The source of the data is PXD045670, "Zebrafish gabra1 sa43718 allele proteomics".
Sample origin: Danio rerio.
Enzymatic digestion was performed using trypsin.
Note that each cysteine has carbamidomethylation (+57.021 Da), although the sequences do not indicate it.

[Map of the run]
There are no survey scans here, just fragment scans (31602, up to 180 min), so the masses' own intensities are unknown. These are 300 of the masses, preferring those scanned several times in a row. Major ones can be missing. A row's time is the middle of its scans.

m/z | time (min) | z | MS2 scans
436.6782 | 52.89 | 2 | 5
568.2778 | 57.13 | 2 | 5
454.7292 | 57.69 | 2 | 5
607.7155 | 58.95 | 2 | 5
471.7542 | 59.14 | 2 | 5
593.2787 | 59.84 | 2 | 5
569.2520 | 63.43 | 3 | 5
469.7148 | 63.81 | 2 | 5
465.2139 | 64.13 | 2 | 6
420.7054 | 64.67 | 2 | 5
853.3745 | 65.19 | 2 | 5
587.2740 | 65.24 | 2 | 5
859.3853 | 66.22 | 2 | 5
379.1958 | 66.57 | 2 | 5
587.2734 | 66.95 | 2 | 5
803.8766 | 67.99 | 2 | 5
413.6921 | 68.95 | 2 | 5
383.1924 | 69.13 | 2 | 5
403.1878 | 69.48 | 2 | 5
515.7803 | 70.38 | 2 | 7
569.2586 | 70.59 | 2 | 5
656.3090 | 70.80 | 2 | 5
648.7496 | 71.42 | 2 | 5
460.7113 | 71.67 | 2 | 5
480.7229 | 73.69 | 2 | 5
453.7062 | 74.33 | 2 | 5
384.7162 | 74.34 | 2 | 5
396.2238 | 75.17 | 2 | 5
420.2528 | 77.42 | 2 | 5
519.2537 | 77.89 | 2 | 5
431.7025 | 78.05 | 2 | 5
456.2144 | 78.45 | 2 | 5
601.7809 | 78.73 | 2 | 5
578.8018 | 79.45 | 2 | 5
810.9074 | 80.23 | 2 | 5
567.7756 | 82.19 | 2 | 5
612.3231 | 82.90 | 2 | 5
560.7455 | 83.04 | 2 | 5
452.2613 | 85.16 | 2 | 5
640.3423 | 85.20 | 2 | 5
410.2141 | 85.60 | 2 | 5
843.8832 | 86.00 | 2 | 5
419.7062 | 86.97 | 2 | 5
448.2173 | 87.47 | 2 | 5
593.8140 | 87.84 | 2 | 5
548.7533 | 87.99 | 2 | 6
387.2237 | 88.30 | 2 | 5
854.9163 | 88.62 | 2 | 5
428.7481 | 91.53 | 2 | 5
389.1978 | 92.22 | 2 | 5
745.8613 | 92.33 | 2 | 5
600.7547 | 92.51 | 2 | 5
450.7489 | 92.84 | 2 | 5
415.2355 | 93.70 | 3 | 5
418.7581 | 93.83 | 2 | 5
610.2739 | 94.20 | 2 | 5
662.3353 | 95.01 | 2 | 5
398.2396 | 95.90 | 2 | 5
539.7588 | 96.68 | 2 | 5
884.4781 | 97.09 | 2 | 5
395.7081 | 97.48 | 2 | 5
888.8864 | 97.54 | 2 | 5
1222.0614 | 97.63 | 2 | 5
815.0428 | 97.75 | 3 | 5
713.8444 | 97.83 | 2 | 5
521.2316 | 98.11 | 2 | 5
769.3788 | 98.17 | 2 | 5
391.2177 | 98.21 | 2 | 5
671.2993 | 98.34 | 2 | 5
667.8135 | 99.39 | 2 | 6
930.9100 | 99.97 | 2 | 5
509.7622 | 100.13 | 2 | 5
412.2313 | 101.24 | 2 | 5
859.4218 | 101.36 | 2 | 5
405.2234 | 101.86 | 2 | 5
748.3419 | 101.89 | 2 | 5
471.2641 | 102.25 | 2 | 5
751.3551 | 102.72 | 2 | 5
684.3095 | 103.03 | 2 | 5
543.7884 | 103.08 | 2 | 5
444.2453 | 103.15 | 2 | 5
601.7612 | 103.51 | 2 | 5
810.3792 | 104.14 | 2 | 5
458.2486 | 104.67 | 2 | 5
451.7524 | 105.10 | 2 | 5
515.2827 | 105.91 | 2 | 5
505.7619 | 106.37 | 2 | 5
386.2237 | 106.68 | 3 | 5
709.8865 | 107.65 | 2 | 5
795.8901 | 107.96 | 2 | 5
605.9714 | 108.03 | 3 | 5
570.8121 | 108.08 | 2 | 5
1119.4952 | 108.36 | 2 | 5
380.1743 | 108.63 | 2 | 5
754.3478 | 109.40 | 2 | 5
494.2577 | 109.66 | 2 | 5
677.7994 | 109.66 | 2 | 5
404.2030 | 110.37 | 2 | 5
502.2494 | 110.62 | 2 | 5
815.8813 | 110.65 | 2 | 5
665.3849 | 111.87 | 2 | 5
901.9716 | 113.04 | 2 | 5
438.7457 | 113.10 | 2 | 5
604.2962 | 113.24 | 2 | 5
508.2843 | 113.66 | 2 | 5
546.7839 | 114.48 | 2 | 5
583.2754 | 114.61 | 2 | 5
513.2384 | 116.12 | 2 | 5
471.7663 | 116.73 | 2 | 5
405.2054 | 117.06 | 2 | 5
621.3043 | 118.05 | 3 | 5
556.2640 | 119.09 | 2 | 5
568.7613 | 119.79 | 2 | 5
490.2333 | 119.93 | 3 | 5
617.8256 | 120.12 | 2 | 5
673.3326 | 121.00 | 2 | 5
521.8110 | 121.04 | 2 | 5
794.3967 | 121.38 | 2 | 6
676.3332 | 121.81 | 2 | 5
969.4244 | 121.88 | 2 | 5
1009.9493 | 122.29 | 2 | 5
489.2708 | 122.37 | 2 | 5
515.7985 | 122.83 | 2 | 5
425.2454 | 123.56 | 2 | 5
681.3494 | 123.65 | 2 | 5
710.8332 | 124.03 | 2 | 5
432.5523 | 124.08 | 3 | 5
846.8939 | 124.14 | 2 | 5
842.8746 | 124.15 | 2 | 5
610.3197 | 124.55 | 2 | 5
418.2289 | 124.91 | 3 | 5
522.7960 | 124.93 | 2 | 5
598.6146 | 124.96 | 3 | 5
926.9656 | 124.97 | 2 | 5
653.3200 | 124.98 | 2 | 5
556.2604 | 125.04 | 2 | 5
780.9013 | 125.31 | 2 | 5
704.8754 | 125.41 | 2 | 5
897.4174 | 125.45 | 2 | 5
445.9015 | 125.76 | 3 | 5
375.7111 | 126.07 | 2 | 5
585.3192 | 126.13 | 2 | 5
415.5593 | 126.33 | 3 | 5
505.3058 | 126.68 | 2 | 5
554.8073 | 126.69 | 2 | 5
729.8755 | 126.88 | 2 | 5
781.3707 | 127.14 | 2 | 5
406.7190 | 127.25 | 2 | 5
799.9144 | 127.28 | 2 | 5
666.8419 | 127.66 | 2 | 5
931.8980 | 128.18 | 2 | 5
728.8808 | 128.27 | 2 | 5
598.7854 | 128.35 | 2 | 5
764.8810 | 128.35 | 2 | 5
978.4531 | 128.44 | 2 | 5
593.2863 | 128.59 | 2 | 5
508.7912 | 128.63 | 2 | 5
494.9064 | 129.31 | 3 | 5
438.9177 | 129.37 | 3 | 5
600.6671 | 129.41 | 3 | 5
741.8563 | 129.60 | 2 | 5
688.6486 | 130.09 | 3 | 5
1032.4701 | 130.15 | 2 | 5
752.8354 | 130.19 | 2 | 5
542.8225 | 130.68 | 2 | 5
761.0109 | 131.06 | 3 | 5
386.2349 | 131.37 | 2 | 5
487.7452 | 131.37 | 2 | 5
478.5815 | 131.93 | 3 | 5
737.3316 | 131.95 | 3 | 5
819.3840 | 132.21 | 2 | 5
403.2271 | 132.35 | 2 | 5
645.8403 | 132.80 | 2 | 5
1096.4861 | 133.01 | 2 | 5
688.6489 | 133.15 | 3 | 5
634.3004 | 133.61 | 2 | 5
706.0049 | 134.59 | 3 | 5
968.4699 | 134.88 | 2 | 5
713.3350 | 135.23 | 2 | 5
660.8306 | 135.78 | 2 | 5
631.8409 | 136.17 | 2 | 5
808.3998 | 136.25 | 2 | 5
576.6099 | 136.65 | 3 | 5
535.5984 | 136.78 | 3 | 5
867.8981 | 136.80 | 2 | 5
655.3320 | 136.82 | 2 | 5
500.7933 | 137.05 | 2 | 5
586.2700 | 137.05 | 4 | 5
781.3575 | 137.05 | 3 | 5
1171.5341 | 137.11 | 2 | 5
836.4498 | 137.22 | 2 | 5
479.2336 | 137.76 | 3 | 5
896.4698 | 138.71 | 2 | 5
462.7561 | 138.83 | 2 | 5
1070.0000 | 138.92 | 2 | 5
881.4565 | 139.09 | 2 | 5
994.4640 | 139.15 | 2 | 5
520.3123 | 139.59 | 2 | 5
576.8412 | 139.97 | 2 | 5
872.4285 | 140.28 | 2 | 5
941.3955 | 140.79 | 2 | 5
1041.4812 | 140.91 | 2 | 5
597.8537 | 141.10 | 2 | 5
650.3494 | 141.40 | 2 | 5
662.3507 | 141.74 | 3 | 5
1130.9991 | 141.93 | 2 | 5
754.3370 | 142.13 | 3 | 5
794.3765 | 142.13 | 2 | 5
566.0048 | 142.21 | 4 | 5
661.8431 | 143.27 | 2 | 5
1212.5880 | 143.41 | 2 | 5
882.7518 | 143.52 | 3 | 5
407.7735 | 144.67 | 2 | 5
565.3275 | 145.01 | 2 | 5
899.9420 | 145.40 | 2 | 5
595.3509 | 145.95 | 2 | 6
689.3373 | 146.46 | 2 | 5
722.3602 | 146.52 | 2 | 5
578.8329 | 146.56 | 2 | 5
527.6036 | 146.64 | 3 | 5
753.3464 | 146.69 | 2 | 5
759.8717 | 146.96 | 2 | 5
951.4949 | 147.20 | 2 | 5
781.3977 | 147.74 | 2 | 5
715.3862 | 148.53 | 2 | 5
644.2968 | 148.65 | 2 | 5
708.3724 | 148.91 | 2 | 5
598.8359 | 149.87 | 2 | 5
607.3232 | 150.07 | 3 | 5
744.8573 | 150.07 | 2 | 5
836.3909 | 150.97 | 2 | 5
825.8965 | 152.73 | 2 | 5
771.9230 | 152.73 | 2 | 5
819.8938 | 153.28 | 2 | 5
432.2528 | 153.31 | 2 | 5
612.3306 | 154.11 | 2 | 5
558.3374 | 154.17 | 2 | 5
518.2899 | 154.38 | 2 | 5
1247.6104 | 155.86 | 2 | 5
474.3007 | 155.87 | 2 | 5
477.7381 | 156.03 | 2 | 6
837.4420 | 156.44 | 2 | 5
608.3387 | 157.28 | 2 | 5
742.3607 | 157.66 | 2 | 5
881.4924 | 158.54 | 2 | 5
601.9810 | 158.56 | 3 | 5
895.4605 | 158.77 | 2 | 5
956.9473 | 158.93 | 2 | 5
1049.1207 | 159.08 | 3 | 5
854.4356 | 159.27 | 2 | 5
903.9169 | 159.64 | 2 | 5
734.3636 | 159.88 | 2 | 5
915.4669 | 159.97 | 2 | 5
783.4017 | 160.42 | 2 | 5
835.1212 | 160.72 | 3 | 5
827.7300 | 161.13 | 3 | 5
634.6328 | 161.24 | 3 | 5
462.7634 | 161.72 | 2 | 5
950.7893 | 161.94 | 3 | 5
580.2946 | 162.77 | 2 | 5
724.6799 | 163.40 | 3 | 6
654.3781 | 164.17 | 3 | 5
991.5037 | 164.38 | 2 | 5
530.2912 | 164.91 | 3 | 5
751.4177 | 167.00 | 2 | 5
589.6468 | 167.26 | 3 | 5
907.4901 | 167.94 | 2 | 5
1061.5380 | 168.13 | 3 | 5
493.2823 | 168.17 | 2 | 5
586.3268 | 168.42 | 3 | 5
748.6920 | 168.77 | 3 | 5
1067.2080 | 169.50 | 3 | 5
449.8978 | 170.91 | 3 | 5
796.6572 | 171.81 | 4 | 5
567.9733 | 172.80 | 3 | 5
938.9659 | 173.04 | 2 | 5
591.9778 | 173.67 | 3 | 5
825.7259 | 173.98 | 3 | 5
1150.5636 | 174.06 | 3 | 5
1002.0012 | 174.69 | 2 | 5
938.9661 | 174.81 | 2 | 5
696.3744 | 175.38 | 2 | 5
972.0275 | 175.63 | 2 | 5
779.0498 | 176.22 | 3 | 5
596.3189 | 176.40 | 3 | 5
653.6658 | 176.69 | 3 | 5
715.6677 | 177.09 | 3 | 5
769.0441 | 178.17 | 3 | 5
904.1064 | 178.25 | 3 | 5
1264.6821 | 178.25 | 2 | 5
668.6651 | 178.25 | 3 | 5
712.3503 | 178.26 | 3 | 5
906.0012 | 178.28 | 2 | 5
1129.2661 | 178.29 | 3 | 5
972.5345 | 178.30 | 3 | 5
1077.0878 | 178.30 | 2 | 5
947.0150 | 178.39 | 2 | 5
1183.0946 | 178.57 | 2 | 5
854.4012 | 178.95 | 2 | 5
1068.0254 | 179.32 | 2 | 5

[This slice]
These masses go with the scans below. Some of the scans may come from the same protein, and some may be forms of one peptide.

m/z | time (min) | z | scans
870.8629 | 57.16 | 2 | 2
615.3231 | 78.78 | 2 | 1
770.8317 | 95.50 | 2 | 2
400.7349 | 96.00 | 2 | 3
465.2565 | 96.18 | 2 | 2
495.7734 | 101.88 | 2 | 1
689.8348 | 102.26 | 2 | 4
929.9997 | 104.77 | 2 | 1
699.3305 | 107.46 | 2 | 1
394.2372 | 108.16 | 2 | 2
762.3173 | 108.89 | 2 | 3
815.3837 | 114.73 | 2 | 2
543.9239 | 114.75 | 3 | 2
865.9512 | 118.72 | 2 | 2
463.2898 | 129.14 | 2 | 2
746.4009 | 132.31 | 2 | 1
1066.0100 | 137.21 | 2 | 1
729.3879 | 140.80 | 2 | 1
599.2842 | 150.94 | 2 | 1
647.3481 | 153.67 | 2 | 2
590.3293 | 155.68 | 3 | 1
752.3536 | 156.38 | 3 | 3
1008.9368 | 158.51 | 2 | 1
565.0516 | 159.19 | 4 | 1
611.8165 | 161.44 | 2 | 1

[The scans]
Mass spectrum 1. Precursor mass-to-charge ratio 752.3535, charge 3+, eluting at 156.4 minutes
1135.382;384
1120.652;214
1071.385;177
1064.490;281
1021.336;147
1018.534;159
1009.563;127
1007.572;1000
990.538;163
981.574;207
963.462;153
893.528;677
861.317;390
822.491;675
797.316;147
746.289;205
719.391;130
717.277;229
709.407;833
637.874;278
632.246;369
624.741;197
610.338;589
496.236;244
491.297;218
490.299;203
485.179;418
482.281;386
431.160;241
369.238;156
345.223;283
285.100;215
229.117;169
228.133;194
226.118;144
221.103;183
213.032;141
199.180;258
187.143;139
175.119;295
Peptide call: HM(ox)EAFNDCNLNALVQHGLR
P(correct): 0.99
Protein: Proteasome subunit alpha type (psma1, Q6DGX8)
Peak identities: y1 = 175.119, y3 = 345.223, y4 = 482.281, y5 = 610.338, y6 = 709.407, y7 = 822.491, y8 = 893.528, y9 = 1007.572, y10 = 1120.652, b2 = 285.100, b4 = 485.179, b5 = 632.246, b6 = 746.289, b7 = 861.317, b7++ = 431.160, b8 = 1021.336, b9 = 1135.382, b10++ = 624.741, b12++ = 717.277, y9-NH3 = 990.538, b2-CH4SO = 221.103, b7-CH4SO = 797.316, b9-CH4SO = 1071.385, int NL = 228.133

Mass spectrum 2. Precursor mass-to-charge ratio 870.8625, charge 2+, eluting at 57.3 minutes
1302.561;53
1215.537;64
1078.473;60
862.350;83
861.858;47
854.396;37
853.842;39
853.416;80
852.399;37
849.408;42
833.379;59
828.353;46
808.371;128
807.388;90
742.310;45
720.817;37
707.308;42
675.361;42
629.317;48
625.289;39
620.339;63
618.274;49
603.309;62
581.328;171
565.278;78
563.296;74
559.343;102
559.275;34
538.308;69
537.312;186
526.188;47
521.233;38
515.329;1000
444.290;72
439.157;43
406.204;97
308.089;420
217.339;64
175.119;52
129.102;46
Peptide call: (ac)-SGDHSHNDSQIDSGSR
P(correct): 0.90
Protein: DNA topoisomerase I (top1a, Q1ED17)
Peak identities: y1 = 175.119, y4 = 406.204, y5 = 521.233, y8 = 849.408, y10 = 1078.473, y11 = 1215.537, y12 = 1302.561, b4 = 439.157, b5 = 526.188, parent-H2O++ = 861.858, parent-NH3++ = 862.350

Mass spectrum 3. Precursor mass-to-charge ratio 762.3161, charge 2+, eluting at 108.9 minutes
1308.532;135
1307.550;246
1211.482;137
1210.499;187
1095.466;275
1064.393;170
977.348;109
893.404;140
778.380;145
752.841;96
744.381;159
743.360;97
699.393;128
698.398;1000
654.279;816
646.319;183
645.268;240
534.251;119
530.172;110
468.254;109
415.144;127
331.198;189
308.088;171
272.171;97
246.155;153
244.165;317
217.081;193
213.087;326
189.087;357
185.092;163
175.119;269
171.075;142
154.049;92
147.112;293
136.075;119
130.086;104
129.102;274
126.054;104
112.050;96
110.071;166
Peptide call: SEPDSDDFYHSPK
P(correct): 0.99
Protein: DNA topoisomerase I (top1a, Q1ED17)
Peak identities: y1 = 147.112, y2 = 244.165, y3 = 331.198, y4 = 468.254, y6 = 778.380, y7 = 893.404, y9 = 1095.466, y10 = 1210.499, y11 = 1307.550, y11++ = 654.279, b2 = 217.081, y1-H2O = 129.102, y1-NH3 = 130.086, y11-H2O++ = 645.268, a2 = 189.087, int SP = 185.092, int PD = 213.087, int PDSD = 415.144, int PDSDD = 530.172, imm(H) = 110.071, imm(Y) = 136.075

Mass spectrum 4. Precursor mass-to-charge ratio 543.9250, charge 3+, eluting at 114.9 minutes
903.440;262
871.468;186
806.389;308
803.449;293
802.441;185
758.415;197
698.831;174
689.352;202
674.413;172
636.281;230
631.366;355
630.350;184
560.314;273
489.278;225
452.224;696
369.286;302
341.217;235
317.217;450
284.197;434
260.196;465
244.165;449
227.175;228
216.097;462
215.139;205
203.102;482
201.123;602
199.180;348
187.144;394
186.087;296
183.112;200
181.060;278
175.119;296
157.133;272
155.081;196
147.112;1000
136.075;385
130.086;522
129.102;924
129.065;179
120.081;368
Peptide call: SQEEESHEATELLK
P(correct): 0.90
Protein: ATP-binding cassette sub-family F member 1 (abcf1, A0A8M9PN87)
Peak identities: y1 = 147.112, y2 = 260.196, y3++ = 187.144, y6 = 674.413, y7 = 803.449, b2 = 216.097, y1-H2O = 129.102, y1-NH3 = 130.086, y12-H2O++ = 698.831

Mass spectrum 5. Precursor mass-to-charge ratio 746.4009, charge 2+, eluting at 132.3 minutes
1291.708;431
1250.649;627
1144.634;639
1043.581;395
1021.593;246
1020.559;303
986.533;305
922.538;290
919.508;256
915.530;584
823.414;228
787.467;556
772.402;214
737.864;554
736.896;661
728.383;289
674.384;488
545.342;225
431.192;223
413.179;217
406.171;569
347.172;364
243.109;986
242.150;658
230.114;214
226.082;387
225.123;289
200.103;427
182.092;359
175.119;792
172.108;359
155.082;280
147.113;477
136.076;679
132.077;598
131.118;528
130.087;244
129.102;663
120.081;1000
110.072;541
Peptide call: LQTETSTLEQTIK
P(correct): 0.90
Protein: Filensin (bfsp1, A0A8N7UVS8)
Peak identities: y1 = 147.113, y8 = 919.508, y9 = 1020.559, y11 = 1250.649, b2 = 242.150, y1-H2O = 129.102, y1-NH3 = 130.087, b2-NH3 = 225.123

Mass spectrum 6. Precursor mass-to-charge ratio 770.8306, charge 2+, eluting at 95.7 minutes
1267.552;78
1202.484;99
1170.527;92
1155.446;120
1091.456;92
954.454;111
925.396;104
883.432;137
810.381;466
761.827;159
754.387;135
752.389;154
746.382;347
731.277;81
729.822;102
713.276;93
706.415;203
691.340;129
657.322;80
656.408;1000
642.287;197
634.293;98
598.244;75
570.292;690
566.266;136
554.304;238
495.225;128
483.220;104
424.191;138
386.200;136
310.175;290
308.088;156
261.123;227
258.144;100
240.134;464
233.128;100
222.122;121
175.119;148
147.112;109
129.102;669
Peptide call: EKQDDDPFANM(ox)SK
P(correct): 0.99
Protein: ATP-binding cassette sub-family F member 1 (abcf1, A0A8M9PN87)
Peak identities: y1 = 147.112, y4 = 495.225, y5 = 566.266, y7 = 810.381, y8 = 925.396, y10 = 1155.446, b2 = 258.144, b3 = 386.200, b6 = 731.277, y1-H2O = 129.102, y7-CH4SO = 746.382, y10-CH4SO = 1091.456, b2-H2O = 240.134, b4-H2O = 483.220, b5-H2O = 598.244, b6-H2O = 713.276, parent-H2O++ = 761.827

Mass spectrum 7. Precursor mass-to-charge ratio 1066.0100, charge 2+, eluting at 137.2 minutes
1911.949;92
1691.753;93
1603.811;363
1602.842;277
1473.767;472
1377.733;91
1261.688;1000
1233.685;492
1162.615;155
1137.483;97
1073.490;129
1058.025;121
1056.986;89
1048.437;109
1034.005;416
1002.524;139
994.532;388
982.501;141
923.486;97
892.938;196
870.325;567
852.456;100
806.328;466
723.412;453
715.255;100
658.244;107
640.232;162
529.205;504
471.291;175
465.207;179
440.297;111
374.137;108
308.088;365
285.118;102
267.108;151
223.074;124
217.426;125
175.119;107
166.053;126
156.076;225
Peptide call: RVALPADEAAPAVPDEPM(ox)EH
P(correct): 0.99
Protein: Proteasome subunit alpha type (psma1, Q6DGX8)
Peak identities: y1 = 156.076, y2 = 285.118, y4 = 529.205, y5 = 658.244, y7 = 870.325, y10 = 1137.483, b4 = 440.297, b7 = 723.412, b8 = 852.456, b9 = 923.486, b10 = 994.532, b12 = 1162.615, b13 = 1261.688, b15 = 1473.767, y2-H2O = 267.108, y4-CH4SO = 465.207, y5-H2O = 640.232, y7-CH4SO = 806.328, y10-CH4SO = 1073.490, b19-CH4SO = 1911.949, a13 = 1233.685, parent-CH4SO++ = 1034.005, parent-H2O++ = 1056.986, int EPM(ox) = 374.137, int PDEPM(ox)E = 715.255

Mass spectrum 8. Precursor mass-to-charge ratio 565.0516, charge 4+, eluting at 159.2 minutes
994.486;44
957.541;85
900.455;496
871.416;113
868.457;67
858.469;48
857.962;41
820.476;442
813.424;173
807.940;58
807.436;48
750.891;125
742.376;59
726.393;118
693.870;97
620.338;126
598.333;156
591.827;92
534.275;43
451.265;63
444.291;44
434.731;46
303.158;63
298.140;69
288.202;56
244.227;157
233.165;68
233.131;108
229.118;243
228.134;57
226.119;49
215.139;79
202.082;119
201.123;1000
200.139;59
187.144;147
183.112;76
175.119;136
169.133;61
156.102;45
Peptide call: DLSNLTINFGPQHPAAHGVLR
P(correct): 0.99
Protein: NADH dehydrogenase [ubiquinone] iron-sulfur protein 2, mitochondrial (ndufs2, F1Q4N4)
Peak identities: y1 = 175.119, y2 = 288.202, y4 = 444.291, y8 = 820.476, y9 = 957.541, y11++ = 591.827, y12++ = 620.338, y13++ = 693.870, y14++ = 750.891, y15++ = 807.436, y16++ = 857.962, b2 = 229.118, y14-NH3++ = 742.376, b3-H2O = 298.140, a2 = 201.123, int LT-CO = 187.144, int NL-CO = 200.139, int SN = 202.082, int LT = 215.139, int PQ = 226.119, int NL = 228.134, y15++ M+1 = 807.940, y16++ M+1 = 858.469
Probably co-isolated: DLSSQFYLR [z=2] - y3 = 451.265, y4 = 598.333, y5 = 726.393, y6 = 813.424, y7 = 900.455

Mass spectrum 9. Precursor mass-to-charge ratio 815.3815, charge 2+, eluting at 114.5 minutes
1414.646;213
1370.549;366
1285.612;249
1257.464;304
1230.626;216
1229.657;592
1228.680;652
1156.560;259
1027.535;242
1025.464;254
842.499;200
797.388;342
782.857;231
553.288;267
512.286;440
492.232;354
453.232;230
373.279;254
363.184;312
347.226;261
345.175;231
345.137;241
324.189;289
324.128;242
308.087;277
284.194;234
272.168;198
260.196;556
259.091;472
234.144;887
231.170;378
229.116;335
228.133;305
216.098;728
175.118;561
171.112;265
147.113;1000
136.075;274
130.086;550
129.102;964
The same neutral mass as scan 4, in a different charge state and at about the same time. Recurring here: scan 4's b2, y1 and y2.
Peptide call: SQEEESHEATELLK
P(correct): 0.90
Protein: ATP-binding cassette sub-family F member 1 (abcf1, A0A8M9PN87)
Peak identities: y1 = 147.113, y2 = 260.196, y3 = 373.279, y9 = 1027.535, y10 = 1156.560, y11 = 1285.612, y12 = 1414.646, b2 = 216.098, b3 = 345.137, b11 = 1257.464, b12 = 1370.549, y1-H2O = 129.102, y1-NH3 = 130.086

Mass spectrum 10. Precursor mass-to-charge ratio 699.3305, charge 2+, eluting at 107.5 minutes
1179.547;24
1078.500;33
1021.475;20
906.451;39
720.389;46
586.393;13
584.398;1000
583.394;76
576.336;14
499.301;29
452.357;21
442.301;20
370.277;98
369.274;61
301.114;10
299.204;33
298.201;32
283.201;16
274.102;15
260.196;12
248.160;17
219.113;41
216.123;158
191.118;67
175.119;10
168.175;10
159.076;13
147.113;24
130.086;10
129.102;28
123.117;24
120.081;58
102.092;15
Peptide call: AFTGDGEGSSGALTK
P(correct): 0.99
Protein: Thyroid hormone receptor-associated protein 3b isoform X1 (thrap3b, A0AB32TCL0)
Peak identities: y1 = 147.113, y2 = 248.160, y6 = 576.336, y8 = 720.389, y10 = 906.451, y11 = 1021.475, y12 = 1078.500, y13 = 1179.547, b2 = 219.113, y1-H2O = 129.102, y1-NH3 = 130.086, a2 = 191.118, imm(F) = 120.081

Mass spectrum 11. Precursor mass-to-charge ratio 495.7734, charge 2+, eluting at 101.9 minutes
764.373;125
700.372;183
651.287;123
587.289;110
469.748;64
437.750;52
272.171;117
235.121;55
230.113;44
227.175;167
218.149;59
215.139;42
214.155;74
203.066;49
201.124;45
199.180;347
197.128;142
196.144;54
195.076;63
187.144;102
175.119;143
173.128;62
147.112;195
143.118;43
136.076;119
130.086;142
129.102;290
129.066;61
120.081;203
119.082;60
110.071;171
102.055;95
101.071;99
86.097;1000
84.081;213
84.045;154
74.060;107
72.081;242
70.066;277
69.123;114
Peptide call: LLLSNM(ox)QR
P(correct): 0.90
Protein: Anterior gradient protein 2 homolog (agr2, Q5RZ65)
Peak identities: y1 = 175.119, y5 = 651.287, y6 = 764.373, b2 = 227.175, y5-CH4SO = 587.289, y6-CH4SO = 700.372, a2 = 199.180, imm(Q-NH3) = 84.045, imm(L/I) = 86.097, imm(Q) = 101.071

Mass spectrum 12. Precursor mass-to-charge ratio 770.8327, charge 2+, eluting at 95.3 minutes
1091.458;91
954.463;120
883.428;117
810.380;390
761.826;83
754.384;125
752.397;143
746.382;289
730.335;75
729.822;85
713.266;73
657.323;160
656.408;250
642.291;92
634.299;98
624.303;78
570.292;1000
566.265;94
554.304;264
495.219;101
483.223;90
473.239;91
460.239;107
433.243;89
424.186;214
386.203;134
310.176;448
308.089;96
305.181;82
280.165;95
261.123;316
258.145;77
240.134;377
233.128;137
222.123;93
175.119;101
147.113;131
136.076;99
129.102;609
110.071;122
The same precursor as scan 6 and at about the same time. Recurring here: scan 6's b2, b3, y1, y4, y5 and y7.
Peptide call: EKQDDDPFANM(ox)SK
P(correct): 0.99
Protein: ATP-binding cassette sub-family F member 1 (abcf1, A0A8M9PN87)
Peak identities: y1 = 147.113, y4 = 495.219, y5 = 566.265, y7 = 810.380, b2 = 258.145, b3 = 386.203, y1-H2O = 129.102, y7-CH4SO = 746.382, y10-CH4SO = 1091.458, b2-H2O = 240.134, b4-H2O = 483.223, b6-H2O = 713.266, parent-H2O++ = 761.826
Probably co-isolated: GSEPSEAEAEPGGPAR [z=2] - y1 = 175.119, y6 = 554.304, y8 = 754.384, y9 = 883.428, y10 = 954.463

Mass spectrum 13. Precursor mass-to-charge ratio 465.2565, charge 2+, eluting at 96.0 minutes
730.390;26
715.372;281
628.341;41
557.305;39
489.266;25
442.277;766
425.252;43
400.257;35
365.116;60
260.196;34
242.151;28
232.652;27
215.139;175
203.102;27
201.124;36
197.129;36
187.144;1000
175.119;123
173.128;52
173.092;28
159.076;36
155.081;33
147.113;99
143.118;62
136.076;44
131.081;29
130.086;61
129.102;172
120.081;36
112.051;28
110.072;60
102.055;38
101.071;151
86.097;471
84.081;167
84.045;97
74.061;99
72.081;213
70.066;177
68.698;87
Peptide call: TLSADPAVR
P(correct): 0.99
Protein: Exportin-2 (cse1l, Q7SZC2)
Peak identities: y1 = 175.119, y4 = 442.277, y5 = 557.305, y6 = 628.341, y7 = 715.372, b2 = 215.139, y4-NH3 = 425.252, b2-H2O = 197.129, a1 = 74.061, a2 = 187.144, int SA-CO = 131.081, int SA = 159.076, int LS-CO = 173.128, int LS = 201.124, imm(P) = 70.066, imm(V) = 72.081, imm(L/I) = 86.097

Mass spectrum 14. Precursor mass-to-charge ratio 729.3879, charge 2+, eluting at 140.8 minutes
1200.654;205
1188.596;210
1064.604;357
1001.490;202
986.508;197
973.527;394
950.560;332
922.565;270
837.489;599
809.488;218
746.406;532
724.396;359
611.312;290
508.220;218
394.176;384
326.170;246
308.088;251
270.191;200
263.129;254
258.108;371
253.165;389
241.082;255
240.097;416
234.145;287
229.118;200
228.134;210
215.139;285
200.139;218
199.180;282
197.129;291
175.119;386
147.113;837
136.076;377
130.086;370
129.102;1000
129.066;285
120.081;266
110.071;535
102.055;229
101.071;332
Peptide call: IRPEDIIINCSK
P(correct): 0.90
Protein: DNA topoisomerase I (top1a, Q1ED17)
Peak identities: y1 = 147.113, y2 = 234.145, y3 = 394.176, y4 = 508.220, y10 = 1188.596, b2 = 270.191, b5 = 611.312, b6 = 724.396, b7 = 837.489, b8 = 950.560, b9 = 1064.604, y1-H2O = 129.102, y1-NH3 = 130.086, b2-NH3 = 253.165, a7 = 809.488, a8 = 922.565, imm(E) = 102.055

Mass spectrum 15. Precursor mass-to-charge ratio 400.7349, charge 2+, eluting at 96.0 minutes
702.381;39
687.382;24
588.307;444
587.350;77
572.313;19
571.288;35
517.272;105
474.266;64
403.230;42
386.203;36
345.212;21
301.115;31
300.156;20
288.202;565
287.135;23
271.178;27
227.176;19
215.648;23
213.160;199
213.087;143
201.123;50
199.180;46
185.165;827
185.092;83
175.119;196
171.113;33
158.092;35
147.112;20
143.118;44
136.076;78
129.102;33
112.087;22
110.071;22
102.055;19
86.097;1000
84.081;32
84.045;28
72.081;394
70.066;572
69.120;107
Peptide call: LVAGGDLR
P(correct): 0.99
Protein: H1.0 linker histone (h1-0, Q6NYV3)
Peak identities: y1 = 175.119, y2 = 288.202, y3 = 403.230, y5 = 517.272, y6 = 588.307, y7 = 687.382, b2 = 213.160, y1-NH3 = 158.092, y2-NH3 = 271.178, y3-NH3 = 386.203, y6-NH3 = 571.288, a2 = 185.165, int VA-CO = 143.118, int VA = 171.113, int AGGD = 301.115, imm(V) = 72.081, imm(L/I) = 86.097, imm(R-NH3) = 112.087

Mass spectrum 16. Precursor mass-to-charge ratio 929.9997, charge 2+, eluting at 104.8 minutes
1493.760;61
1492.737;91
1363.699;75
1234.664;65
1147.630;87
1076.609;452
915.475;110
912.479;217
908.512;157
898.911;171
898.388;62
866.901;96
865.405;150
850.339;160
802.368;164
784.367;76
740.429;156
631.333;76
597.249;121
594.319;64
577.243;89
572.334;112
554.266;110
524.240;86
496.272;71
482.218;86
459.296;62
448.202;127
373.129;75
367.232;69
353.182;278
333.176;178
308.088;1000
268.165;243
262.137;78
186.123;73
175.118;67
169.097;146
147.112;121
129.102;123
Peptide call: PAVVEESAPAPAPAPAEKK
P(correct): 0.99
Protein: H1 histone family, member X (h1-10, Q802U8)
Peak identities: y1 = 147.112, y5 = 572.334, y7 = 740.429, y9 = 908.512, y11 = 1076.609, y12 = 1147.630, y13 = 1234.664, y14 = 1363.699, y15 = 1492.737, b2 = 169.097, b3 = 268.165, b4 = 367.232, b5 = 496.272, y1-H2O = 129.102, int PAPAEK = 594.319

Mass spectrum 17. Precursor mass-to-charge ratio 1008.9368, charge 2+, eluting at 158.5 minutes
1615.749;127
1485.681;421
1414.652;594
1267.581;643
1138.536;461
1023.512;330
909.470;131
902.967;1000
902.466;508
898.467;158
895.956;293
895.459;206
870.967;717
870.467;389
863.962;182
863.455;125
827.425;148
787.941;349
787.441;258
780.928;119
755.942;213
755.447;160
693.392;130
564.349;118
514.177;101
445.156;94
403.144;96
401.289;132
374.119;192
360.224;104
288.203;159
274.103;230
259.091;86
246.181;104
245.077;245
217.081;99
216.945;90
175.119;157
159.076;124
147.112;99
Peptide call: SADEEAFEDNSEEYIIR
P(correct): 0.99
Protein: Exportin-2 (cse1l, Q7SZC2)
Peak identities: y1 = 175.119, y2 = 288.203, y3 = 401.289, y4 = 564.349, y5 = 693.392, y7 = 909.470, y8 = 1023.512, y9 = 1138.536, y10 = 1267.581, y11 = 1414.652, y12 = 1485.681, b2 = 159.076, b3 = 274.103, b4 = 403.144, b5-H2O = 514.177, int DEE = 374.119, int ADEE = 445.156

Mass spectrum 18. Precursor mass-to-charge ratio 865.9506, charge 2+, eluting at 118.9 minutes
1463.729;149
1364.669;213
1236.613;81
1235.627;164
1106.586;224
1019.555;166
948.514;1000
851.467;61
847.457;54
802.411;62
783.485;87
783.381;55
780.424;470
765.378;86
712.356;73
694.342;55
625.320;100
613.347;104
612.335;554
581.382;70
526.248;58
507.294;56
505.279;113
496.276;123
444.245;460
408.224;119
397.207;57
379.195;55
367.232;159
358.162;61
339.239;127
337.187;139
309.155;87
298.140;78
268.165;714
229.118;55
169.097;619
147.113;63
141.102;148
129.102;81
Relative to scan 16, this peptide measures about 128.10 Da lighter. The peaks in common include that scan's b2, b3, b4, b5 and y1. Moved by the same mass: scan 16's y5 to 444.245 (y4 here), y7 to 612.335 (y6 here), y9 to 780.424 (y8 here), y11 to 948.514 (y10 here), y13 to 1106.586 (y12 here).
Peptide call: PAVVEESAPAPAPAPAEK
P(correct): 0.99
Protein: H1 histone family, member X (h1-10, Q802U8)
Peak identities: y1 = 147.113, y4 = 444.245, y6 = 612.335, y8 = 780.424, y9 = 851.467, y10 = 948.514, y11 = 1019.555, y12 = 1106.586, y13 = 1235.627, y14 = 1364.669, y15 = 1463.729, b2 = 169.097, b3 = 268.165, b4 = 367.232, b5 = 496.276, b6 = 625.320, b7 = 712.356, b8 = 783.381, y1-H2O = 129.102, b7-H2O = 694.342, b8-H2O = 765.378, a2 = 141.102, a4 = 339.239, int VE = 229.118, int PAE = 298.140, int APAP = 337.187, int VEE = 358.162, int PAPAPA = 505.279

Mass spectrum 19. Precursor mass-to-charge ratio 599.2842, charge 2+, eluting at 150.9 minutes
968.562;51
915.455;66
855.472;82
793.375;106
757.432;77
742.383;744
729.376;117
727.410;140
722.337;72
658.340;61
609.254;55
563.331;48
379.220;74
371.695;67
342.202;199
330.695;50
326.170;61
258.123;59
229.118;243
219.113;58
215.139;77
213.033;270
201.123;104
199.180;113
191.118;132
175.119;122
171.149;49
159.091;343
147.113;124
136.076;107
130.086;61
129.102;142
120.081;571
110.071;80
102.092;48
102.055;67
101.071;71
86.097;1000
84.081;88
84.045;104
Peptide call: FAWAIDM(ox)AEK
P(correct): 0.99
Protein: DNA topoisomerase I (top1a, Q1ED17)
Peak identities: y1 = 147.113, y5 = 609.254, y6 = 722.337, y7 = 793.375, b2 = 219.113, y1-H2O = 129.102, y1-NH3 = 130.086, y6-CH4SO = 658.340, y7-CH4SO = 729.376, y8-CH4SO = 915.455, a2 = 191.118, int ID-CO = 201.123, int ID = 229.118, int AW = 258.123, imm(E-H2O) = 84.045, imm(K-NH3) = 84.081, imm(L/I) = 86.097, imm(E) = 102.055, imm(F) = 120.081, imm(W) = 159.091

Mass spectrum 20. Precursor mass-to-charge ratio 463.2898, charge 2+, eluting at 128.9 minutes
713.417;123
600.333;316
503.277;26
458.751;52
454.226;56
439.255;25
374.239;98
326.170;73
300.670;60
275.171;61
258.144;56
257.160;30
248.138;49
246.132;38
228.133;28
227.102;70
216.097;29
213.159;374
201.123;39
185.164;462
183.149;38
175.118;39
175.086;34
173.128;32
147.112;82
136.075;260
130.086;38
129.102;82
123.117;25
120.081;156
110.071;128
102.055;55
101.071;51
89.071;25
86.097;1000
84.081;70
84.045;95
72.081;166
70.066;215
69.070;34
Peptide call: IVIPEVQK
P(correct): 0.99
Protein: Exportin-2 (cse1l, Q7SZC2)
Peak identities: y1 = 147.112, y2 = 275.171, y3 = 374.239, y4 = 503.277, y5 = 600.333, y5++ = 300.670, y6 = 713.417, b2 = 213.159, y1-H2O = 129.102, y1-NH3 = 130.086, y2-H2O = 257.160, y2-NH3 = 258.144, a2 = 185.164, int PE = 227.102, int VQ = 228.133, int PEV = 326.170, int VIPE = 439.255, int PEVQ = 454.226, imm(P) = 70.066, imm(V) = 72.081, imm(E-H2O) = 84.045, imm(K-NH3) = 84.081, imm(L/I) = 86.097, imm(Q) = 101.071, imm(E) = 102.055

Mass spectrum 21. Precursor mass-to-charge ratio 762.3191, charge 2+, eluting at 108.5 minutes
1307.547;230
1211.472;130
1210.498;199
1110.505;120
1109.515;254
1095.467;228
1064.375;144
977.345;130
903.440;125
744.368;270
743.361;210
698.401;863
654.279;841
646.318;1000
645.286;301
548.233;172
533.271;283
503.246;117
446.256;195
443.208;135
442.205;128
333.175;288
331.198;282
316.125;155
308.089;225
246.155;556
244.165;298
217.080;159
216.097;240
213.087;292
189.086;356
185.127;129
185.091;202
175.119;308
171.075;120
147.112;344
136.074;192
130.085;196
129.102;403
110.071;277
Same precursor as scan 3 and at about the same time. Shared peaks include scan 3's b2, y1, y2, y3, y9, y10, y11 and y11++.
Peptide call: SEPDSDDFYHSPK
P(correct): 0.99
Protein: DNA topoisomerase I (top1a, Q1ED17)
Peak identities: y1 = 147.112, y2 = 244.165, y3 = 331.198, y9 = 1095.467, y9++ = 548.233, y10 = 1210.498, y11 = 1307.547, y11++ = 654.279, b2 = 217.080, y1-H2O = 129.102, y1-NH3 = 130.085, a2 = 189.086, imm(H) = 110.071, imm(Y) = 136.074

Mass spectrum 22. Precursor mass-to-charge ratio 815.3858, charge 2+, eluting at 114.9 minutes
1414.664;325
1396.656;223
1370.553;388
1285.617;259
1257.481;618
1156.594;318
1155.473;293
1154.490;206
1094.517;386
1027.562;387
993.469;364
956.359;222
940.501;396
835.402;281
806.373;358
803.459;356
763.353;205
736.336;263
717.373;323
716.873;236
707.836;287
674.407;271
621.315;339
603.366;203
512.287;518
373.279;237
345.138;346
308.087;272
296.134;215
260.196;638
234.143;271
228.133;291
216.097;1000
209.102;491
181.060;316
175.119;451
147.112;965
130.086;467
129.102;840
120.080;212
The same neutral mass as scan 4, at another charge and at about the same time. Shared peaks include that scan's b2, y1, y2, y6 and y7.
Peptide call: SQEEESHEATELLK
P(correct): 0.99
Protein: ATP-binding cassette sub-family F member 1 (abcf1, A0A8M9PN87)
Peak identities: y1 = 147.112, y2 = 260.196, y3 = 373.279, y5 = 603.366, y6 = 674.407, y7 = 803.459, y8 = 940.501, y10 = 1156.594, y11 = 1285.617, y12 = 1414.664, y12++ = 707.836, b2 = 216.097, b3 = 345.138, b8 = 956.359, b11 = 1257.481, b12 = 1370.553, y1-H2O = 129.102, y1-NH3 = 130.086, y12-H2O = 1396.656, y13-NH3++ = 763.353, parent-H2O++ = 806.373

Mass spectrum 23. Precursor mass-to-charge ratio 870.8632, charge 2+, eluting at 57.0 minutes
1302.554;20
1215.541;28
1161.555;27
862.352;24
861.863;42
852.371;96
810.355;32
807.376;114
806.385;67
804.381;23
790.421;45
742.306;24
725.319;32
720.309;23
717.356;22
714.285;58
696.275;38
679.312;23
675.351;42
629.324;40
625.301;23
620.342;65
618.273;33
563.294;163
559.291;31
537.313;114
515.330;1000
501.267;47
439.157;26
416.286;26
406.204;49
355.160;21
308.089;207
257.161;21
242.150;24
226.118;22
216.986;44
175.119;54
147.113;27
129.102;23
The same precursor as scan 2 and at about the same time. Shared peaks include scan 2's b4, y1, y4, y11 and y12.
Peptide call: (ac)-SGDHSHNDSQIDSGSR
P(correct): 0.90
Protein: DNA topoisomerase I (top1a, Q1ED17)
Peak identities: y1 = 175.119, y4 = 406.204, y11 = 1215.541, y12 = 1302.554, y13++ = 720.309, b4 = 439.157, parent-H2O++ = 861.863, parent-NH3++ = 862.352

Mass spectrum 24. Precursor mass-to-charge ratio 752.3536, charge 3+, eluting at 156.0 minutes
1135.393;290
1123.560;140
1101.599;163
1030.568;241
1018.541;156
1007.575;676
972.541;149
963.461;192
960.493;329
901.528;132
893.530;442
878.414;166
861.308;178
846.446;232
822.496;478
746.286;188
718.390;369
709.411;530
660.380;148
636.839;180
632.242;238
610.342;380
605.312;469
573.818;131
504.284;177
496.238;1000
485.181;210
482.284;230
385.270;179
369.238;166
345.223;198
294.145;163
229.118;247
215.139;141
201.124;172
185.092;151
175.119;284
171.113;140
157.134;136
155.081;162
Same precursor as scan 1 and at about the same time. The peaks in common include that scan's y1, y3, y4, y5, y6, y7, y8 and y9.
Peptide call: HM(ox)EAFNDCNLNALVQHGLR
P(correct): 0.99
Protein: Proteasome subunit alpha type (psma1, Q6DGX8)
Peak identities: y1 = 175.119, y3 = 345.223, y4 = 482.284, y5 = 610.342, y6 = 709.411, y7 = 822.496, y8 = 893.530, y9 = 1007.575, y9++ = 504.284, b4 = 485.181, b5 = 632.242, b6 = 746.286, b9 = 1135.393, int GL = 171.113

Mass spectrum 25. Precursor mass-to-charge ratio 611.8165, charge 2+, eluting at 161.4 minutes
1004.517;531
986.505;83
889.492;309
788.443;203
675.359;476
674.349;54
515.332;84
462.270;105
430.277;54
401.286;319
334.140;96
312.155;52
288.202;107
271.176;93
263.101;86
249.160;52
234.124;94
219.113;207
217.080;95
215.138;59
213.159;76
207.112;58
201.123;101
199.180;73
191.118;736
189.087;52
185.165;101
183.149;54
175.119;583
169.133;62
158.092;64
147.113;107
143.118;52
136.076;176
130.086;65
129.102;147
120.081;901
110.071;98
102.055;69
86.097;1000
Peptide call: AFDTLCNIIR
P(correct): 0.99
Protein: Filensin (bfsp1, A0A8N7UVS8)
Peak identities: y1 = 175.119, y2 = 288.202, y3 = 401.286, y4 = 515.332, y5 = 675.359, y6 = 788.443, y7 = 889.492, y8 = 1004.517, b2 = 219.113, b3 = 334.140, y1-NH3 = 158.092, y2-NH3 = 271.176, y8-H2O = 986.505, a2 = 191.118, int DT-CO = 189.087, int TL = 215.138, int DT = 217.080, int FD = 263.101, imm(L/I) = 86.097, imm(F) = 120.081

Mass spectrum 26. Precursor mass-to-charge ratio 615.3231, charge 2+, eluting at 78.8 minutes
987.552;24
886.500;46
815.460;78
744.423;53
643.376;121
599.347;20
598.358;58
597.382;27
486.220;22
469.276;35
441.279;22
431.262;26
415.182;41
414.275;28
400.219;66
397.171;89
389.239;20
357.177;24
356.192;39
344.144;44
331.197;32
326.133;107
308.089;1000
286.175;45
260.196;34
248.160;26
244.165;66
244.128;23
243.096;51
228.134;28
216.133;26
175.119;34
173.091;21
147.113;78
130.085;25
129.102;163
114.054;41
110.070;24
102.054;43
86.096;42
Peptide call: (ac)-AETAATPSSKPK
P(correct): 0.99
Protein: H1.0 linker histone (h1-0, Q6NYV3)
Peak identities: y1 = 147.113, y2 = 244.165, y6 = 643.376, y7 = 744.423, y8 = 815.460, y9 = 886.500, y10 = 987.552, b1 = 114.054, b2 = 243.096, b3 = 344.144, b4 = 415.182, b5 = 486.220, y1-H2O = 129.102, y1-NH3 = 130.085, y4-H2O = 441.279, b3-H2O = 326.133, b4-H2O = 397.171, int TAA = 244.128, int ATPS = 357.177, int PSSK = 400.219, imm(E) = 102.054

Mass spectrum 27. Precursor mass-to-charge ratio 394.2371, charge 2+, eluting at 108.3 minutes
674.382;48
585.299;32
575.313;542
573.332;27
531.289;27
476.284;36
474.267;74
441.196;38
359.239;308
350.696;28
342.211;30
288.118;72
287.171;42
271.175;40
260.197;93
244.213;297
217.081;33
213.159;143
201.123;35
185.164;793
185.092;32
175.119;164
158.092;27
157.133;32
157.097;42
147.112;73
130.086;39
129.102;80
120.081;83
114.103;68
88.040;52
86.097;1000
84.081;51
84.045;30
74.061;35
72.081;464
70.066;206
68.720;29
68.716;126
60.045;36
Peptide call: LVTDAIR
P(correct): 0.95
Protein: H1 histone family, member X (h1-10, Q802U8)
Peak identities: y1 = 175.119, y3 = 359.239, y4 = 474.267, y5 = 575.313, y6 = 674.382, b2 = 213.159, y1-NH3 = 158.092, y2-NH3 = 271.175, y3-NH3 = 342.211, a2 = 185.164, int VT = 201.123, int TD = 217.081, int TDA = 288.118, imm(V) = 72.081, imm(T) = 74.061, imm(L/I) = 86.097, imm(D) = 88.040

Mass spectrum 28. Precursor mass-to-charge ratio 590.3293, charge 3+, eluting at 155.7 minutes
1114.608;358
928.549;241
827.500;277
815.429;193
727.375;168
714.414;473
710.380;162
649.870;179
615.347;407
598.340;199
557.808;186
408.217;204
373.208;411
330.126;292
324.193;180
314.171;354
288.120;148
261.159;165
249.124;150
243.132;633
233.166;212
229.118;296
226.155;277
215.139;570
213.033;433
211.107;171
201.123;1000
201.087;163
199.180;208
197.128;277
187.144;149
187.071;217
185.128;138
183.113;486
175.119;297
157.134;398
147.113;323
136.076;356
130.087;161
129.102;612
Peptide call: EVLEALGETLVNKPKE
P(correct): 0.99
Protein: ATP-binding cassette sub-family F member 1 (abcf1, A0A8M9PN87)
Peak identities: y3 = 373.208, y5 = 615.347, y6 = 714.414, y7 = 827.500, y8 = 928.549, y10 = 1114.608, y10++ = 557.808, y12++ = 649.870, b2 = 229.118, b2-H2O = 211.107, b3-H2O = 324.193, a2 = 201.123, int GET = 288.120, int LEA = 314.171

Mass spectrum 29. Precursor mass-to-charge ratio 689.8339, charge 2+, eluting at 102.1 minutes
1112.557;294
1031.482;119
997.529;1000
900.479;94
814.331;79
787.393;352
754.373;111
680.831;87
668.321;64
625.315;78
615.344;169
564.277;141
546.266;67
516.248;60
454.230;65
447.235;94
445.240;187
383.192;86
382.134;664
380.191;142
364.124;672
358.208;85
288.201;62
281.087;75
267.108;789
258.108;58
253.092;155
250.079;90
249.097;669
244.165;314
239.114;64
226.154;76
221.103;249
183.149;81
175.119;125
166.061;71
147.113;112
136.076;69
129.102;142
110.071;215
Peptide call: EHDPIGDAVSNPK
P(correct): 0.99
Protein: Exportin-2 (cse1l, Q7SZC2)
Peak identities: y1 = 147.113, y2 = 244.165, y3 = 358.208, y4 = 445.240, y6 = 615.344, y8 = 787.393, y9 = 900.479, y10 = 997.529, y11 = 1112.557, y12++ = 625.315, b2 = 267.108, b3 = 382.134, y1-H2O = 129.102, y2-H2O = 226.154, b2-H2O = 249.097, b3-H2O = 364.124, a2 = 239.114, parent-H2O++ = 680.831, int HD = 253.092, int DPIG = 383.192, int PIGDA = 454.230, imm(H) = 110.071

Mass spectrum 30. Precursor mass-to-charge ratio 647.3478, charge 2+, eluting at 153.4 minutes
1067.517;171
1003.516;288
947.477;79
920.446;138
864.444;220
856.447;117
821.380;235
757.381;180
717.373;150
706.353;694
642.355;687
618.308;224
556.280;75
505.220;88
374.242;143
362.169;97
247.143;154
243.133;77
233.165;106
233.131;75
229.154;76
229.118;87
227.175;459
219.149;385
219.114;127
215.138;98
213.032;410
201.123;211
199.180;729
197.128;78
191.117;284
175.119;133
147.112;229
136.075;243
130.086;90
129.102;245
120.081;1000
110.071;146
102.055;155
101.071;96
Peptide call: IIFVDPSM(ox)TVR
P(correct): 0.99
Protein: Anterior gradient protein 2 homolog (agr2, Q5RZ65)
Peak identities: y1 = 175.119, y6 = 706.353, y7 = 821.380, y8 = 920.446, y9 = 1067.517, b2 = 227.175, b3 = 374.242, y6-CH4SO = 642.355, y7-CH4SO = 757.381, y8-CH4SO = 856.447, y9-CH4SO = 1003.516, a2 = 199.180, int FVD = 362.169, imm(F) = 120.081

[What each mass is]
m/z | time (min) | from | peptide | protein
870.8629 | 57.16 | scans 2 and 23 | (ac)-SGDHSHNDSQIDSGSR | top1a
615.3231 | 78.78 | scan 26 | (ac)-AETAATPSSKPK | h1-0
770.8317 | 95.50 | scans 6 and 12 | EKQDDDPFANM(ox)SK | abcf1
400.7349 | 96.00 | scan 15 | LVAGGDLR | h1-0
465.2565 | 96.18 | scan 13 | TLSADPAVR | cse1l
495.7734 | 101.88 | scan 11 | LLLSNM(ox)QR | agr2
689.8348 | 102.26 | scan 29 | EHDPIGDAVSNPK | cse1l
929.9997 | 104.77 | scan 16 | PAVVEESAPAPAPAPAEKK | h1-10
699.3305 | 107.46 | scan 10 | AFTGDGEGSSGALTK | thrap3b
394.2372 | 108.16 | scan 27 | LVTDAIR | h1-10
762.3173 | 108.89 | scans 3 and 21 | SEPDSDDFYHSPK | top1a
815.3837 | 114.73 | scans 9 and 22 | SQEEESHEATELLK | abcf1
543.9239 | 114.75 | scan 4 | SQEEESHEATELLK | abcf1
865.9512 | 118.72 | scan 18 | PAVVEESAPAPAPAPAEK | h1-10
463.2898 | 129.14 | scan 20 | IVIPEVQK | cse1l
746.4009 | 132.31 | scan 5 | LQTETSTLEQTIK | bfsp1
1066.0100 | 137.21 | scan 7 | RVALPADEAAPAVPDEPM(ox)EH | psma1
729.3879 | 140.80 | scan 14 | IRPEDIIINCSK | top1a
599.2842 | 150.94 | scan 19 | FAWAIDM(ox)AEK | top1a
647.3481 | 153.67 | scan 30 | IIFVDPSM(ox)TVR | agr2
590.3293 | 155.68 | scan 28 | EVLEALGETLVNKPKE | abcf1
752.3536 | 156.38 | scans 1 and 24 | HM(ox)EAFNDCNLNALVQHGLR | psma1
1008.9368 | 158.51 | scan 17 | SADEEAFEDNSEEYIIR | cse1l
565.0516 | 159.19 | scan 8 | DLSNLTINFGPQHPAAHGVLR | ndufs2
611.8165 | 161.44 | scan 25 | AFDTLCNIIR | bfsp1

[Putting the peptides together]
- Scans 1, 7 and 24: 2 peptides of Proteasome subunit alpha type (psma1, Q6DGX8). These scans cover residues 175-193 and 243-262 of its 262 residues.
- Scans 2, 3, 14, 19, 21 and 23: 4 peptides of DNA topoisomerase I (top1a, Q1ED17). These scans cover residues 2-17, 113-125, 370-381 and 745-754 of its 758 residues.
- Scans 4, 6, 9, 12, 22 and 28: 3 peptides of ATP-binding cassette sub-family F member 1 (abcf1, A0A8M9PN87). These scans cover residues 274-286, 621-634 and 861-876 of its 876 residues.
- Scans 5 and 25: 2 peptides of Filensin (bfsp1, A0A8N7UVS8). These scans cover residues 243-255 and 429-438 of its 622 residues.
- Scans 11 and 30: 2 peptides of Anterior gradient protein 2 homolog (agr2, Q5RZ65). These scans cover residues 124-134 and 155-162 of its 171 residues.
- Scans 13, 17, 20 and 29: 4 peptides of Exportin-2 (cse1l, Q7SZC2). These scans cover residues 18-26, 356-372, 825-832 and 913-925 of its 971 residues.
- Scans 15 and 26: 2 peptides of H1.0 linker histone (h1-0, Q6NYV3). These scans cover residues 2-13 and 74-81 of its 199 residues.
- Scans 16, 18 and 27: 3 peptides of H1 histone family, member X (h1-10, Q802U8). These scans cover residues 2-20 and 46-52 of its 192 residues.